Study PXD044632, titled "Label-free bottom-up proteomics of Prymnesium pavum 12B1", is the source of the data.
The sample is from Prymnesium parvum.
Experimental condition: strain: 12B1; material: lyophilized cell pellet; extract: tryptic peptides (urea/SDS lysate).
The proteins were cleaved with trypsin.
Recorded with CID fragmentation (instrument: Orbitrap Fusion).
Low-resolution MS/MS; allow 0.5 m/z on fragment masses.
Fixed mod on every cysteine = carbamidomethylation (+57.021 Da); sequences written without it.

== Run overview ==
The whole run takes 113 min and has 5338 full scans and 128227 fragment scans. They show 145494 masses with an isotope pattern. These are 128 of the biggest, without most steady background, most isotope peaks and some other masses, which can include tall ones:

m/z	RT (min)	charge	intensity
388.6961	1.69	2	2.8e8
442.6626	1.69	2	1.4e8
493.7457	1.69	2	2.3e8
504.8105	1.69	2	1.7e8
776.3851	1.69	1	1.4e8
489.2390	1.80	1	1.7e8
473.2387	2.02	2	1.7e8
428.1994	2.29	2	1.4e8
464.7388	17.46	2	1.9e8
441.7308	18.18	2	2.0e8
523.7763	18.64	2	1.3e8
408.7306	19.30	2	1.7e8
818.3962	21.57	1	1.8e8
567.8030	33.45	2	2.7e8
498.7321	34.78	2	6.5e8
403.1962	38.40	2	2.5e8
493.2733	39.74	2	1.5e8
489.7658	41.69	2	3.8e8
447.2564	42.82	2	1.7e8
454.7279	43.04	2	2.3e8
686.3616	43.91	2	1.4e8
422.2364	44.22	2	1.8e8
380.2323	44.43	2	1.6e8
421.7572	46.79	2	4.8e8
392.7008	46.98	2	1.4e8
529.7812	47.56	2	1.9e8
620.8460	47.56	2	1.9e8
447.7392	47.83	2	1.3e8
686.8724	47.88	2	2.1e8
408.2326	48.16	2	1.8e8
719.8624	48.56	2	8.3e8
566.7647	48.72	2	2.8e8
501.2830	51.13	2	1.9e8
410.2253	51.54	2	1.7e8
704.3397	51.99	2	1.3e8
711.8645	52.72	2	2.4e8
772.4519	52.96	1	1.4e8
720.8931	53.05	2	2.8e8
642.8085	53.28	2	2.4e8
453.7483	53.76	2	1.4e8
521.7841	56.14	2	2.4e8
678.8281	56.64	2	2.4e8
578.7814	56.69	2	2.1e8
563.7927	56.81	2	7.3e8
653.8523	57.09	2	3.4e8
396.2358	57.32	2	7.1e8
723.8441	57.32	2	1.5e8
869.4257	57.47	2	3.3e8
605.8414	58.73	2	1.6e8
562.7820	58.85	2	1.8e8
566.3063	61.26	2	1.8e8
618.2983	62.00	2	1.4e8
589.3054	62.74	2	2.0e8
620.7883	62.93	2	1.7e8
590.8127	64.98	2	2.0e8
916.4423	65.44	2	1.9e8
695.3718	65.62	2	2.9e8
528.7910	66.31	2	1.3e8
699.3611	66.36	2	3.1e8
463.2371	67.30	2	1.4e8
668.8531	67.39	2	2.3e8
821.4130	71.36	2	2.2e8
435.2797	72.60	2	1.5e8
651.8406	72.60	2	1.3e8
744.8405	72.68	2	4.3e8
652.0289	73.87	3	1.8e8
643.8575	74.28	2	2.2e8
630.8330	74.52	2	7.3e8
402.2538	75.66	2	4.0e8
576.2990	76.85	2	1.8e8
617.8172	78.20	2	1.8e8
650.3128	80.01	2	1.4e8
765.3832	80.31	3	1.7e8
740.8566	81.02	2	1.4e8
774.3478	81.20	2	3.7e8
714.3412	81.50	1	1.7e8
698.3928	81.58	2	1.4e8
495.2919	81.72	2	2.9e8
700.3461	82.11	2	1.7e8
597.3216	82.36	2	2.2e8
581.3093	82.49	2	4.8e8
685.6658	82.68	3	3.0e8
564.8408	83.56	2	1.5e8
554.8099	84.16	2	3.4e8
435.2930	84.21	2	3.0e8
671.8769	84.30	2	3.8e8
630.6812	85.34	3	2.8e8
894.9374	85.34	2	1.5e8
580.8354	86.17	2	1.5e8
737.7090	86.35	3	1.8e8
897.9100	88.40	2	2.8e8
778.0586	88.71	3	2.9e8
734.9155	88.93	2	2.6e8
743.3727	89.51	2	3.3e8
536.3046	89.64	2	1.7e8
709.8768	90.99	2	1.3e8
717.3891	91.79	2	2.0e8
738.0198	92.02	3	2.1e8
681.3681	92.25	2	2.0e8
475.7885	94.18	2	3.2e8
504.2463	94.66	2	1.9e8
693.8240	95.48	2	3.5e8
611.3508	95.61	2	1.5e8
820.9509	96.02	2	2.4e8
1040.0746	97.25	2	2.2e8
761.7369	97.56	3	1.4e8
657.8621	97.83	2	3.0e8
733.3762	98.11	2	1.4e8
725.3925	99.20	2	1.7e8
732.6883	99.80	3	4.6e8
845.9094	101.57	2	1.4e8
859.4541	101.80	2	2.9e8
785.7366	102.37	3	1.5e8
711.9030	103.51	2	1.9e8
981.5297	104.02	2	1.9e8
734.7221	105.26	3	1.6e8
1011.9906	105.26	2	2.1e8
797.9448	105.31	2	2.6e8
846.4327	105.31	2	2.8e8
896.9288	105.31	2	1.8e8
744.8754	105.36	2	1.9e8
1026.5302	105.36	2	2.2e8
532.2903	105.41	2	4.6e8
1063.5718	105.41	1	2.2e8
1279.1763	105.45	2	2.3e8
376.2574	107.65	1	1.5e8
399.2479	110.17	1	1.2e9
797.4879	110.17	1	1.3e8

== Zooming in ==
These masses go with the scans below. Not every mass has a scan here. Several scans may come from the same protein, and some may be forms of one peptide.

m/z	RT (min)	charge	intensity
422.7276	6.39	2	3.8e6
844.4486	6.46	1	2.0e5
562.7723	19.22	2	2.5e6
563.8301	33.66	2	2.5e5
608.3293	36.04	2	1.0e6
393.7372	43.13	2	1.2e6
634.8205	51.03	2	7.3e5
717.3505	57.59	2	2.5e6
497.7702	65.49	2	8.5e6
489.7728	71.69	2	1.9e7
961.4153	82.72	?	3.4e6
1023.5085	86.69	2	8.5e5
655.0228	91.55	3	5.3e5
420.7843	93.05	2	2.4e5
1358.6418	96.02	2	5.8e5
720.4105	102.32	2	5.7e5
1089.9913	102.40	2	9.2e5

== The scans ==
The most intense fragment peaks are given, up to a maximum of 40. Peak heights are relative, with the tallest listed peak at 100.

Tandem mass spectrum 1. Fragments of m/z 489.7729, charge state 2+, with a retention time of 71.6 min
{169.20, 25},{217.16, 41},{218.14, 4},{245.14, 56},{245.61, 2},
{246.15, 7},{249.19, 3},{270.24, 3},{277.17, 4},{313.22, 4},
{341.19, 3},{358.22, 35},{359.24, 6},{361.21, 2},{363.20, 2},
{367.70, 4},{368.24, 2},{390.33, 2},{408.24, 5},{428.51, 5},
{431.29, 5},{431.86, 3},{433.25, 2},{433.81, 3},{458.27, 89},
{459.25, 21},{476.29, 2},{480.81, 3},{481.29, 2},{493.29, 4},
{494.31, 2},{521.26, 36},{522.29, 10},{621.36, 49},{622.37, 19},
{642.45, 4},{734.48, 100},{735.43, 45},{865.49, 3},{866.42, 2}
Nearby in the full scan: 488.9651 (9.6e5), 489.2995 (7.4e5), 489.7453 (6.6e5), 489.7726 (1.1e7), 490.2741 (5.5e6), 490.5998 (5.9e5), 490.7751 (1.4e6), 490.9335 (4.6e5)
Putative peptide: IMLYPSRV
Reliability: near certain
From: 60S ribosomal protein L35a (AB1Y20_010896, A0AB34ISS4)
Identified fragments:
- 734.48: y6
- 458.27: y4
- 245.14: b2
- 621.36: y5
- 735.43: y6 M+1
- 217.16: a2
- 521.26: b4
- 358.22: b3
- 459.25: y4 M+1
- 622.37: y5 M+1
- 522.29: b4 M+1
- 359.24: b3 M+1
- 493.29: a4
- 367.70: y6^2
- 480.81: p-H2O^2
- 865.49: y7
- 341.19: b3-NH3
- 433.25: y7^2
- 866.42: y7 M+1
- 361.21: y3

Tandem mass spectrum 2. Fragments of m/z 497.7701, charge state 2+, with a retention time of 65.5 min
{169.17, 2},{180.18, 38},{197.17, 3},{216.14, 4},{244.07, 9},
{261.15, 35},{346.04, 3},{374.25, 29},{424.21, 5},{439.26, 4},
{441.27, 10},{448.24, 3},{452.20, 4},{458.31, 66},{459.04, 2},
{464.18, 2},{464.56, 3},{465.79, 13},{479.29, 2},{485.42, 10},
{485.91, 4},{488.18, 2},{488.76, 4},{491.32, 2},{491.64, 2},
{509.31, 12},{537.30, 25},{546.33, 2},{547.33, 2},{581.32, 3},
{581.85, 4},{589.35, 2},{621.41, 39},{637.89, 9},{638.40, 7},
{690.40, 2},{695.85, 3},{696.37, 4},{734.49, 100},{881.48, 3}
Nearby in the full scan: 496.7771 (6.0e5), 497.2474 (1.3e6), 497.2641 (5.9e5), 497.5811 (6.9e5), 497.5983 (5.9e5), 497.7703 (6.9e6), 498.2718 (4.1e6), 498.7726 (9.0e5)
Relative to scan 1, this peptide measures about 15.99 Da heavier. Shared peaks include that scan's y4, y5 and y6. Moved by the same mass: scan 1's b2 to 261.15, b3 to 374.25, b4 to 537.30, y7 to 881.48.
Putative peptide: IM(ox)LYPSRV
Reliability: near certain
From: 60S ribosomal protein L35a (AB1Y20_010896, A0AB34ISS4)
Identified fragments:
- 734.49: y6
- 458.31: y4
- 621.41: y5
- 261.15: b2
- 374.25: b3
- 537.30: b4
- 509.31: a4
- 441.27: y4-NH3 or y7^2
- 439.26: b7^2
- 488.76: p-H2O^2
- 881.48: y7

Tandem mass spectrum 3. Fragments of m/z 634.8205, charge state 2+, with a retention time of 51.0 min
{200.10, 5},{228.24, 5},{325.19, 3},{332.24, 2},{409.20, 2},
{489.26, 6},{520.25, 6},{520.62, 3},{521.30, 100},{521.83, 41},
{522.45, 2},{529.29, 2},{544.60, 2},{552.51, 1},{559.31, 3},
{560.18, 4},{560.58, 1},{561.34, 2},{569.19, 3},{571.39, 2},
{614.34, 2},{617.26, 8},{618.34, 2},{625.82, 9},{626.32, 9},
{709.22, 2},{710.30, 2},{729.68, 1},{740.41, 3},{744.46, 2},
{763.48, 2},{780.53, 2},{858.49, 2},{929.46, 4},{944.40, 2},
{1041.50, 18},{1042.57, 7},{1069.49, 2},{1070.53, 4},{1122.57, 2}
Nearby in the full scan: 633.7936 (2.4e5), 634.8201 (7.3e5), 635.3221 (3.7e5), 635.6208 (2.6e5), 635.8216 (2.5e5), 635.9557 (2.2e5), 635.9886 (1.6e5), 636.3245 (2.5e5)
Putative peptide: NLPPSSIAGPCR
Reliability: very likely
From: 60S ribosomal protein L35a (AB1Y20_010896, A0AB34ISS4)
Identified fragments:
- 521.30: y10^2
- 1041.50: y10
- 625.82: p-H2O^2
- 1042.57: y10 M+1
- 489.26: y4
- 228.24: b2
- 200.10: a2
- 560.18: y5
- 325.19: b3
- 780.53: b8
- 944.40: y9

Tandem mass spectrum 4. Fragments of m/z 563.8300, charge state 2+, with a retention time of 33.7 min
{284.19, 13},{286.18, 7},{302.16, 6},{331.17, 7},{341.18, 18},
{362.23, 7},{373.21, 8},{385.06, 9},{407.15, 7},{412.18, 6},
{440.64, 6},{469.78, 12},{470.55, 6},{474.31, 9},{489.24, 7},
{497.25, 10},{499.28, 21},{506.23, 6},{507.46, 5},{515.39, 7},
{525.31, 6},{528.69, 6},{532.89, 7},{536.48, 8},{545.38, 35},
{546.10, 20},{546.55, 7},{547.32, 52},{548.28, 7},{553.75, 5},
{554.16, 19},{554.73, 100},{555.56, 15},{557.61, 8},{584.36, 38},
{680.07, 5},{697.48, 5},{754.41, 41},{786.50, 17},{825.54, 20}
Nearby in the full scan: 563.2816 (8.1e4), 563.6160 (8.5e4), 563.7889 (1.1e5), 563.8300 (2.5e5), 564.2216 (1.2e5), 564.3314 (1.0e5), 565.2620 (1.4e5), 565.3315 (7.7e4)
Putative peptide: TSLAGISRPPK
Reliability: near certain
From: U-box domain-containing protein (AB1Y20_002089, A0AB34J9L7)
Identified fragments:
- 554.73: p-H2O^2
- 754.41: y7
- 584.36: y5
- 825.54: y8
- 341.18: y3
- 786.50: b8
- 284.19: b3-H2O
- 469.78: y9^2
- 497.25: y4
- 373.21: b4
- 515.39: a6
- 525.31: b6-H2O
- 412.18: b5-H2O
- 302.16: b3
- 697.48: y6

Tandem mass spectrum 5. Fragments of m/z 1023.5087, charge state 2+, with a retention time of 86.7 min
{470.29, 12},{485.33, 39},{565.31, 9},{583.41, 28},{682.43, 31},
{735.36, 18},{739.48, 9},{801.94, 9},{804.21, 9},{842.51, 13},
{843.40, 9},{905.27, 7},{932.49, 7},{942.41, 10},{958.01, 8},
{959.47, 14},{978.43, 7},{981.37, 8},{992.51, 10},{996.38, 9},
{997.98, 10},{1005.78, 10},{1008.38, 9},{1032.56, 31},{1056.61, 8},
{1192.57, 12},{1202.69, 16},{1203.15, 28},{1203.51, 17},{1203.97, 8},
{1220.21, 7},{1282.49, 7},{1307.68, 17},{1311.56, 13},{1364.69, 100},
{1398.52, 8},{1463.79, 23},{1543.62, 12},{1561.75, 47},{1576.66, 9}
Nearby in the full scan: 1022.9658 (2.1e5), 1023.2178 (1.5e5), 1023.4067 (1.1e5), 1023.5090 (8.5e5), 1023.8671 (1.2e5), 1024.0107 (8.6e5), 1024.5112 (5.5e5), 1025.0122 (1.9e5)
Putative peptide: AVEVALVGDCPAESYPLQK
Reliability: near certain
From: asparagine--tRNA ligase (AB1Y20_013079, A0AB34IL48)
Identified fragments:
- 1364.69: y12
- 1561.75: b15
- 485.33: y4
- 682.43: b7
- 1032.56: y9
- 583.41: b6
- 1463.79: y13
- 735.36: y6
- 1307.68: y11
- 1311.56: b13
- 470.29: b5
- 1192.57: y10
- 1576.66: y14
- 565.31: b6-H2O
- 739.48: b8

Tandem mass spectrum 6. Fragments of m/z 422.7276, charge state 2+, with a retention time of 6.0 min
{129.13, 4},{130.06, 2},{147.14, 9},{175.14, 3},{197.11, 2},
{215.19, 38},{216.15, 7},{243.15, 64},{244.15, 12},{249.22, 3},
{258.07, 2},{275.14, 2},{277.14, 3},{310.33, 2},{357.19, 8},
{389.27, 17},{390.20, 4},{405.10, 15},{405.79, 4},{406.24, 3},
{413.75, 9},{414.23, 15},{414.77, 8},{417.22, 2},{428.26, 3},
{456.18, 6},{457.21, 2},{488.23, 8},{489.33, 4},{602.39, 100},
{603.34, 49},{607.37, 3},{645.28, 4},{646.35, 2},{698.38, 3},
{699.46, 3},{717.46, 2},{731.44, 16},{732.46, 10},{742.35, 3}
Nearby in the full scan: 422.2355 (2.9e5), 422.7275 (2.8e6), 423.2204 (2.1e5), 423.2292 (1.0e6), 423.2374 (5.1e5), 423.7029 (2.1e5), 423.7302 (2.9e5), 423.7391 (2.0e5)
Putative peptide: IENVNQK
Reliability: near certain
From: 60S ribosomal protein L35a (AB1Y20_010896, A0AB34ISS4)
Identified fragments:
- 602.39: y5
- 243.15: b2
- 603.34: y5 M+1
- 215.19: a2
- 389.27: y3
- 731.44: y6
- 413.75: p-H2O^2
- 147.14: y1
- 488.23: y4
- 357.19: b3
- 456.18: b4
- 390.20: y3 M+1
- 129.13: y1-H2O
- 428.26: a4
- 698.38: b6
- 457.21: b4 M+1
- 275.14: y2
- 258.07: y2-NH3

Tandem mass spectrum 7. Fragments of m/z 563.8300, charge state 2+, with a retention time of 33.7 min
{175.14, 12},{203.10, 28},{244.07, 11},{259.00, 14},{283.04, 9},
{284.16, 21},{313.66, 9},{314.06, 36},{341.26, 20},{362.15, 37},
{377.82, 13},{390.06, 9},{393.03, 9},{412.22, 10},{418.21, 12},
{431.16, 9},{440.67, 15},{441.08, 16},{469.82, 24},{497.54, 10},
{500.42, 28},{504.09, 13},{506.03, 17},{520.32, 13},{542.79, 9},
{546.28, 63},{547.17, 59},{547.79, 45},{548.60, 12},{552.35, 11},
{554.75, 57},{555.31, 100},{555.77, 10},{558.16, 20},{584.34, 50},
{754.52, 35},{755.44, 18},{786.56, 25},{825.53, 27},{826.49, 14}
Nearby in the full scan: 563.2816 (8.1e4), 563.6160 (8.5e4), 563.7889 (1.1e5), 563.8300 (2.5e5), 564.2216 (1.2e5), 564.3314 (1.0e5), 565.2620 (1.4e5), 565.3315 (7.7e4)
The same precursor as scan 4 and at about the same time. Recurring here: scan 4's b8, y3, y5, y7, y8 and y9^2.
Putative peptide: TSLAGISRPPK
Reliability: near certain
From: U-box domain-containing protein (AB1Y20_002089, A0AB34J9L7)
Identified fragments:
- 555.31: p-H2O^2
- 584.34: y5
- 754.52: y7
- 825.53: y8
- 786.56: b8
- 469.82: y9^2
- 284.16: b3-H2O
- 341.26: y3
- 755.44: y7 M+1
- 826.49: y8 M+1
- 377.82: y7^2
- 244.07: y2
- 412.22: b5-H2O

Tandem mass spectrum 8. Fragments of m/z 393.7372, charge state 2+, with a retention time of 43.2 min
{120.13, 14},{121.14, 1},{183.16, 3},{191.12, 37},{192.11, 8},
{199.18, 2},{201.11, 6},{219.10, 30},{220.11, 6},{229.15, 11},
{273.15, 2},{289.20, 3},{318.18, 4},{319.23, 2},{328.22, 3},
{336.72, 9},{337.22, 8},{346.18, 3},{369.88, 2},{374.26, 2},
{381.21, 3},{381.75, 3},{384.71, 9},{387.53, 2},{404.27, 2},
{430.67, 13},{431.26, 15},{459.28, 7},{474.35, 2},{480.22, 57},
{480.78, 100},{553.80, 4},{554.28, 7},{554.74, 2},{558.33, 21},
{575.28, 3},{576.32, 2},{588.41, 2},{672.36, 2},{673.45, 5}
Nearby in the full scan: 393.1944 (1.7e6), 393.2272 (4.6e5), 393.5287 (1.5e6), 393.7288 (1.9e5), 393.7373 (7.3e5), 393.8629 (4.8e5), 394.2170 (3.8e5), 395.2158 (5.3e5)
Putative peptide: LDVLQAK
Reliability: very likely
From: asparagine--tRNA ligase (AB1Y20_013079, A0AB34IL48)
Identified fragments:
- 558.33: y5
- 229.15: b2
- 384.71: p-H2O^2
- 337.22: y6^2
- 459.28: y4
- 673.45: y6
- 346.18: y3

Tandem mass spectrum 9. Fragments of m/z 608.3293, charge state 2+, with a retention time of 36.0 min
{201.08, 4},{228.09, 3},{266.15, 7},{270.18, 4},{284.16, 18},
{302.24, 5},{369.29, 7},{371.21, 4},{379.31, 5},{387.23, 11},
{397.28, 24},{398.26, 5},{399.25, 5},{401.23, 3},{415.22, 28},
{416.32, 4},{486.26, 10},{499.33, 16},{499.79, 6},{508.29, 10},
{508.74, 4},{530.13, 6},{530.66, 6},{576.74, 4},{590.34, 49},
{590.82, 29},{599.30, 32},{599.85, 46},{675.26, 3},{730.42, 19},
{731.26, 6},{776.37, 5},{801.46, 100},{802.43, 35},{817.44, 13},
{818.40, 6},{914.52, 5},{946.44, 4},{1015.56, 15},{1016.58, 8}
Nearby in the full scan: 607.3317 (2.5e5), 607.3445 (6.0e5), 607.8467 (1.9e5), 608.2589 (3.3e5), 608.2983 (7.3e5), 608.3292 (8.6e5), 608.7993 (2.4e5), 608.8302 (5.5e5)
Putative peptide: VTTLPVQQSDK
Reliability: very likely
From: asparagine--tRNA ligase (AB1Y20_013079, A0AB34IL48)
Identified fragments:
- 801.46: y7
- 802.43: y7 M+1
- 599.30: p-H2O^2
- 415.22: b4
- 397.28: b4-H2O
- 284.16: b3-H2O
- 499.33: y9-H2O^2
- 1015.56: y9
- 387.23: a4
- 508.29: y9^2
- 1016.58: y9 M+1
- 914.52: y8
- 398.26: b4-H2O M+1
- 302.24: b3
- 201.08: b2
- 416.32: b4 M+1
- 401.23: y7^2

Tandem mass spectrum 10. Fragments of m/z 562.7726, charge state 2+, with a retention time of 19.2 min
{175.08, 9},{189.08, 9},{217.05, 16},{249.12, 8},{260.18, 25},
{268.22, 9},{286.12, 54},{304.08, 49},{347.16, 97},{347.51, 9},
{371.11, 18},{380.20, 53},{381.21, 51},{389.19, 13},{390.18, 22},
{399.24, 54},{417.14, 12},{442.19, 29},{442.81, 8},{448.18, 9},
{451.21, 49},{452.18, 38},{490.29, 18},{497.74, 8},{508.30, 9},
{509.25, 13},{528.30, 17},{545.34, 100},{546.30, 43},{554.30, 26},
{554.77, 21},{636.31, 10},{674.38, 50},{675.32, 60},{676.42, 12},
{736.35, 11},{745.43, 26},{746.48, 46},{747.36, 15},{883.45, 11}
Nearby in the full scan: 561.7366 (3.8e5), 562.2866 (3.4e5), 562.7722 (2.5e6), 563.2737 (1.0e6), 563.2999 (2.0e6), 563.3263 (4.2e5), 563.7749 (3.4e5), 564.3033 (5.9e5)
Putative peptide: (ac)-AEHAGGAVSQR
Reliability: near certain
From: Costars domain-containing protein (AB1Y20_000278, A0AB34K5W5)
Identified fragments:
- 380.20: b3
- 674.38: y7
- 451.21: b4
- 745.43: y8
- 390.18: y3
- 490.29: b5-H2O
- 636.31: b7
- 175.08: y1
- 508.30: b5

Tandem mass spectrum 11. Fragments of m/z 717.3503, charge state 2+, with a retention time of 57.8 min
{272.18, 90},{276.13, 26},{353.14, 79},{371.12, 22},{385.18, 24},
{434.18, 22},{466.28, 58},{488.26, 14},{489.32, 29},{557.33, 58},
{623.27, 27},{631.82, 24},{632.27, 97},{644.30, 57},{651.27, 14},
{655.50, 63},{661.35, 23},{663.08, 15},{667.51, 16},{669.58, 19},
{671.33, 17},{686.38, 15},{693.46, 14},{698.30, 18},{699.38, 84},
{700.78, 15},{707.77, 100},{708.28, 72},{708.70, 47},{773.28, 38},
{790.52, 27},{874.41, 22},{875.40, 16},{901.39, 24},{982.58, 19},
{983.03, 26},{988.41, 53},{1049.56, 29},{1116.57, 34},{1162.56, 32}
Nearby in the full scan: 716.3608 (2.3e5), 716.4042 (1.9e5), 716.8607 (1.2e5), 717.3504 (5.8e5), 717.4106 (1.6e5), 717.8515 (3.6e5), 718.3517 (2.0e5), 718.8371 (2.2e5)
Putative peptide: AVFQSQESGDLPR
Reliability: near certain
From: Costars domain-containing protein (AB1Y20_000278, A0AB34K5W5)
Identified fragments:
- 632.27: y11^2
- 272.18: y2
- 708.28: p-H2O^2
- 557.33: y5
- 644.30: y6
- 988.41: y9
- 773.28: y7
- 1116.57: y10
- 1162.56: b11
- 1049.56: b10
- 790.52: b7
- 385.18: y3
- 901.39: y8
- 661.35: b6

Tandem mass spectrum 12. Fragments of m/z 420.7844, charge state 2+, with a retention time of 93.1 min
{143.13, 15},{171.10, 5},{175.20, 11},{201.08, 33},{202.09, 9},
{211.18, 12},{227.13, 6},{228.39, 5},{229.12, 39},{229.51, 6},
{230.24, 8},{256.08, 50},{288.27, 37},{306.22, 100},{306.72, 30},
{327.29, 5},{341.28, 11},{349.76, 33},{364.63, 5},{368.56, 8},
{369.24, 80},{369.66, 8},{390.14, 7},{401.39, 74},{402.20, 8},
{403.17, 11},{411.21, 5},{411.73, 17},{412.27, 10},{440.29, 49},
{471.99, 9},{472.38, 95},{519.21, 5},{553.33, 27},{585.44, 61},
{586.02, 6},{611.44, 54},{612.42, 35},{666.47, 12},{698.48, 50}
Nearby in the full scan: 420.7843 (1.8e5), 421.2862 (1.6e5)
Putative peptide: AALLALLR
Reliability: near certain
From: RING-type domain-containing protein (AB1Y20_013502, A0AB34IHM7)
Identified fragments:
- 472.38: y4
- 369.24: b4
- 401.39: y3
- 585.44: y5
- 256.08: b3
- 698.48: y6
- 440.29: b5
- 288.27: y2
- 349.76: y6^2
- 553.33: b6
- 411.73: p-H2O^2
- 143.13: b2
- 666.47: b7
- 175.20: y1
- 402.20: y3 M+1

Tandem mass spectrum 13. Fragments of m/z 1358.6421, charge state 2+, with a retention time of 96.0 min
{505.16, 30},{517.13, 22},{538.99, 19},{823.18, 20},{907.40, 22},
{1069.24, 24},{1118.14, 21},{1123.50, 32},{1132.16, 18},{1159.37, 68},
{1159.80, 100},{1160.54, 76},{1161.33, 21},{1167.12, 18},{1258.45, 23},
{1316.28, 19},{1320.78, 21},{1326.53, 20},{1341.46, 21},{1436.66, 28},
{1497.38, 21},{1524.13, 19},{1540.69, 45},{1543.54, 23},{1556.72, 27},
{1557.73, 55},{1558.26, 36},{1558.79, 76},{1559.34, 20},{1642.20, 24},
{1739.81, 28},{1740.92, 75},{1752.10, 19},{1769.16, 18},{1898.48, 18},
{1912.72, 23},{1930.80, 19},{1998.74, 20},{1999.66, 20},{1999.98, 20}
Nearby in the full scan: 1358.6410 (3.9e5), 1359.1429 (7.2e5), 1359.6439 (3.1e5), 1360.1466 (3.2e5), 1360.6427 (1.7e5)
Putative peptide: unidentified

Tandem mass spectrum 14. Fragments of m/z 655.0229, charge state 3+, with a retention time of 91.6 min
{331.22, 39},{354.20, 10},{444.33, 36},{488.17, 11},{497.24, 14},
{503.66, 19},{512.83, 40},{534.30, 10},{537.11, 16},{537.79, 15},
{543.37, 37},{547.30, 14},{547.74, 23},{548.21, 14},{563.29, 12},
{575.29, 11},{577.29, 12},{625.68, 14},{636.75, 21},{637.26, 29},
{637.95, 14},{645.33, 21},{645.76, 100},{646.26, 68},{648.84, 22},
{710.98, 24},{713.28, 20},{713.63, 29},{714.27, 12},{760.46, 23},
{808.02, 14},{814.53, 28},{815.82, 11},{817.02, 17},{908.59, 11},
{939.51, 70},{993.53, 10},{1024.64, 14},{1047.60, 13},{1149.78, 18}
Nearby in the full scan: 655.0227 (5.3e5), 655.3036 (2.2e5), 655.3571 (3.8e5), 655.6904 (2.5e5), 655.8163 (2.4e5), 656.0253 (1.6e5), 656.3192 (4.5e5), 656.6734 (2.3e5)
Putative peptide: WLQSHDTAPLTGLVLPSK
Reliability: very likely
From: U-box domain-containing protein (AB1Y20_002089, A0AB34J9L7)
Identified fragments:
- 939.51: b8
- 512.83: y10^2
- 331.22: y3
- 543.37: y5
- 444.33: y4
- 814.53: y8
- 710.98: b13^2
- 760.46: b14^2
- 645.33: b12-H2O^2
- 817.02: b15^2
- 808.02: b15-H2O^2
- 1024.64: y10
- 497.24: b4-H2O
- 575.29: b10^2

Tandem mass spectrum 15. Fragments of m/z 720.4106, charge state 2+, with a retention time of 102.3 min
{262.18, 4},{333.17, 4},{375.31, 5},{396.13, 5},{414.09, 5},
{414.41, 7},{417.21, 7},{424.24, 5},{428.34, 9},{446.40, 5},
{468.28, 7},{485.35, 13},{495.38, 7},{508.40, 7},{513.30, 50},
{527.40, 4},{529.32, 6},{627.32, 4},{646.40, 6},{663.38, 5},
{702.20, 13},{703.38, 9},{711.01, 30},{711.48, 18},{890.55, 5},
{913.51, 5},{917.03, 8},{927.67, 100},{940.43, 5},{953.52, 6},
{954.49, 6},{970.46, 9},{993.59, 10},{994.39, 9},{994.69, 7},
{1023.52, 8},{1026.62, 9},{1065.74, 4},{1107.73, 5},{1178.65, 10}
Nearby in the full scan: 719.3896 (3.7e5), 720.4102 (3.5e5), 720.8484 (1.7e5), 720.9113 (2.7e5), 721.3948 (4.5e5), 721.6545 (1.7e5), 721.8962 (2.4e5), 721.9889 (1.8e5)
Putative peptide: AGVDAVPLASLASLR
Reliability: very likely
From: RING-type domain-containing protein (AB1Y20_013502, A0AB34IHM7)
Identified fragments:
- 927.67: y9
- 513.30: b6
- 711.01: p-H2O^2
- 485.35: a6
- 1026.62: y10
- 428.34: y4-H2O
- 414.41: b5
- 495.38: b6-H2O
- 646.40: y6
- 446.40: y4
- 396.13: b5-H2O
- 375.31: y3
- 1065.74: b12

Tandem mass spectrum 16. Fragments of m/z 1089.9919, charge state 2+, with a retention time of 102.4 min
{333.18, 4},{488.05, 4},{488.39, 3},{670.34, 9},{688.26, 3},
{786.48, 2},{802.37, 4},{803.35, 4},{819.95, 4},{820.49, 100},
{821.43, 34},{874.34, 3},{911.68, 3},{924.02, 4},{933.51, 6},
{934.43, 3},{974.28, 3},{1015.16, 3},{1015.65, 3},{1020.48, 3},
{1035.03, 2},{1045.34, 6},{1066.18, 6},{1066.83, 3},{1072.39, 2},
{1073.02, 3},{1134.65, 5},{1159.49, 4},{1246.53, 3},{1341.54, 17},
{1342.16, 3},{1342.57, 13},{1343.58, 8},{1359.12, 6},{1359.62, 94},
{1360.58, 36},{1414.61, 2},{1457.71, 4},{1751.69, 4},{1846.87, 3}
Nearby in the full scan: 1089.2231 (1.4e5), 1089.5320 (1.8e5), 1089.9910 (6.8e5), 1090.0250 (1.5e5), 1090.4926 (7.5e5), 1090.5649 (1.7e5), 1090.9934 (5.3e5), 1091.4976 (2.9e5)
Putative peptide: none found

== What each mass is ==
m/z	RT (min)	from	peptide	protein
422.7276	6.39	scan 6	IENVNQK	60S ribosomal protein L35a (A0AB34ISS4)
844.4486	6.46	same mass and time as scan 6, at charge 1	IENVNQK	60S ribosomal protein L35a (A0AB34ISS4)
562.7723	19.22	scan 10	(ac)-AEHAGGAVSQR	Costars domain-containing protein (A0AB34K5W5)
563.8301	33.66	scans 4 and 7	TSLAGISRPPK	U-box domain-containing protein (A0AB34J9L7)
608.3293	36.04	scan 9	VTTLPVQQSDK	asparagine--tRNA ligase (A0AB34IL48)
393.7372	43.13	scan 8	LDVLQAK	asparagine--tRNA ligase (A0AB34IL48)
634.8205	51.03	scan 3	NLPPSSIAGPCR	60S ribosomal protein L35a (A0AB34ISS4)
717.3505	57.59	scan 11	AVFQSQESGDLPR	Costars domain-containing protein (A0AB34K5W5)
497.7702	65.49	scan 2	IM(ox)LYPSRV	60S ribosomal protein L35a (A0AB34ISS4)
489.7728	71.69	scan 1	IMLYPSRV	60S ribosomal protein L35a (A0AB34ISS4)
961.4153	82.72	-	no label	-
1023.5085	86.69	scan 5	AVEVALVGDCPAESYPLQK	asparagine--tRNA ligase (A0AB34IL48)
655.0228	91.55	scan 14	WLQSHDTAPLTGLVLPSK	U-box domain-containing protein (A0AB34J9L7)
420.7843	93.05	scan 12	AALLALLR	RING-type domain-containing protein (A0AB34IHM7)
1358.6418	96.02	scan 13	no label	-
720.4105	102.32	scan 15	AGVDAVPLASLASLR	RING-type domain-containing protein (A0AB34IHM7)
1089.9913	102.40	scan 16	no label	-

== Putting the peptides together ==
- Scans 1, 2, 3 and 6: 3 peptides of 60S ribosomal protein L35a (AB1Y20_010896, A0AB34ISS4). These scans cover residues 36-42 and 92-111 of its 111 residues.
- Scans 4, 7 and 14: 2 peptides of U-box domain-containing protein (AB1Y20_002089, A0AB34J9L7). These scans cover residues 252-262 and 310-327 of its 367 residues.
- Scans 5, 8 and 9: 3 peptides of asparagine--tRNA ligase (AB1Y20_013079, A0AB34IL48). These scans cover residues 137-155, 221-231 and 443-449 of its 509 residues.
- Scans 10 and 11: 2 peptides of Costars domain-containing protein (AB1Y20_000278, A0AB34K5W5). These scans cover residues 2-12 and 112-124 of its 318 residues.
- Scans 12 and 15: 2 peptides of RING-type domain-containing protein (AB1Y20_013502, A0AB34IHM7). These scans cover residues 573-580 and 824-838 of its 1053 residues.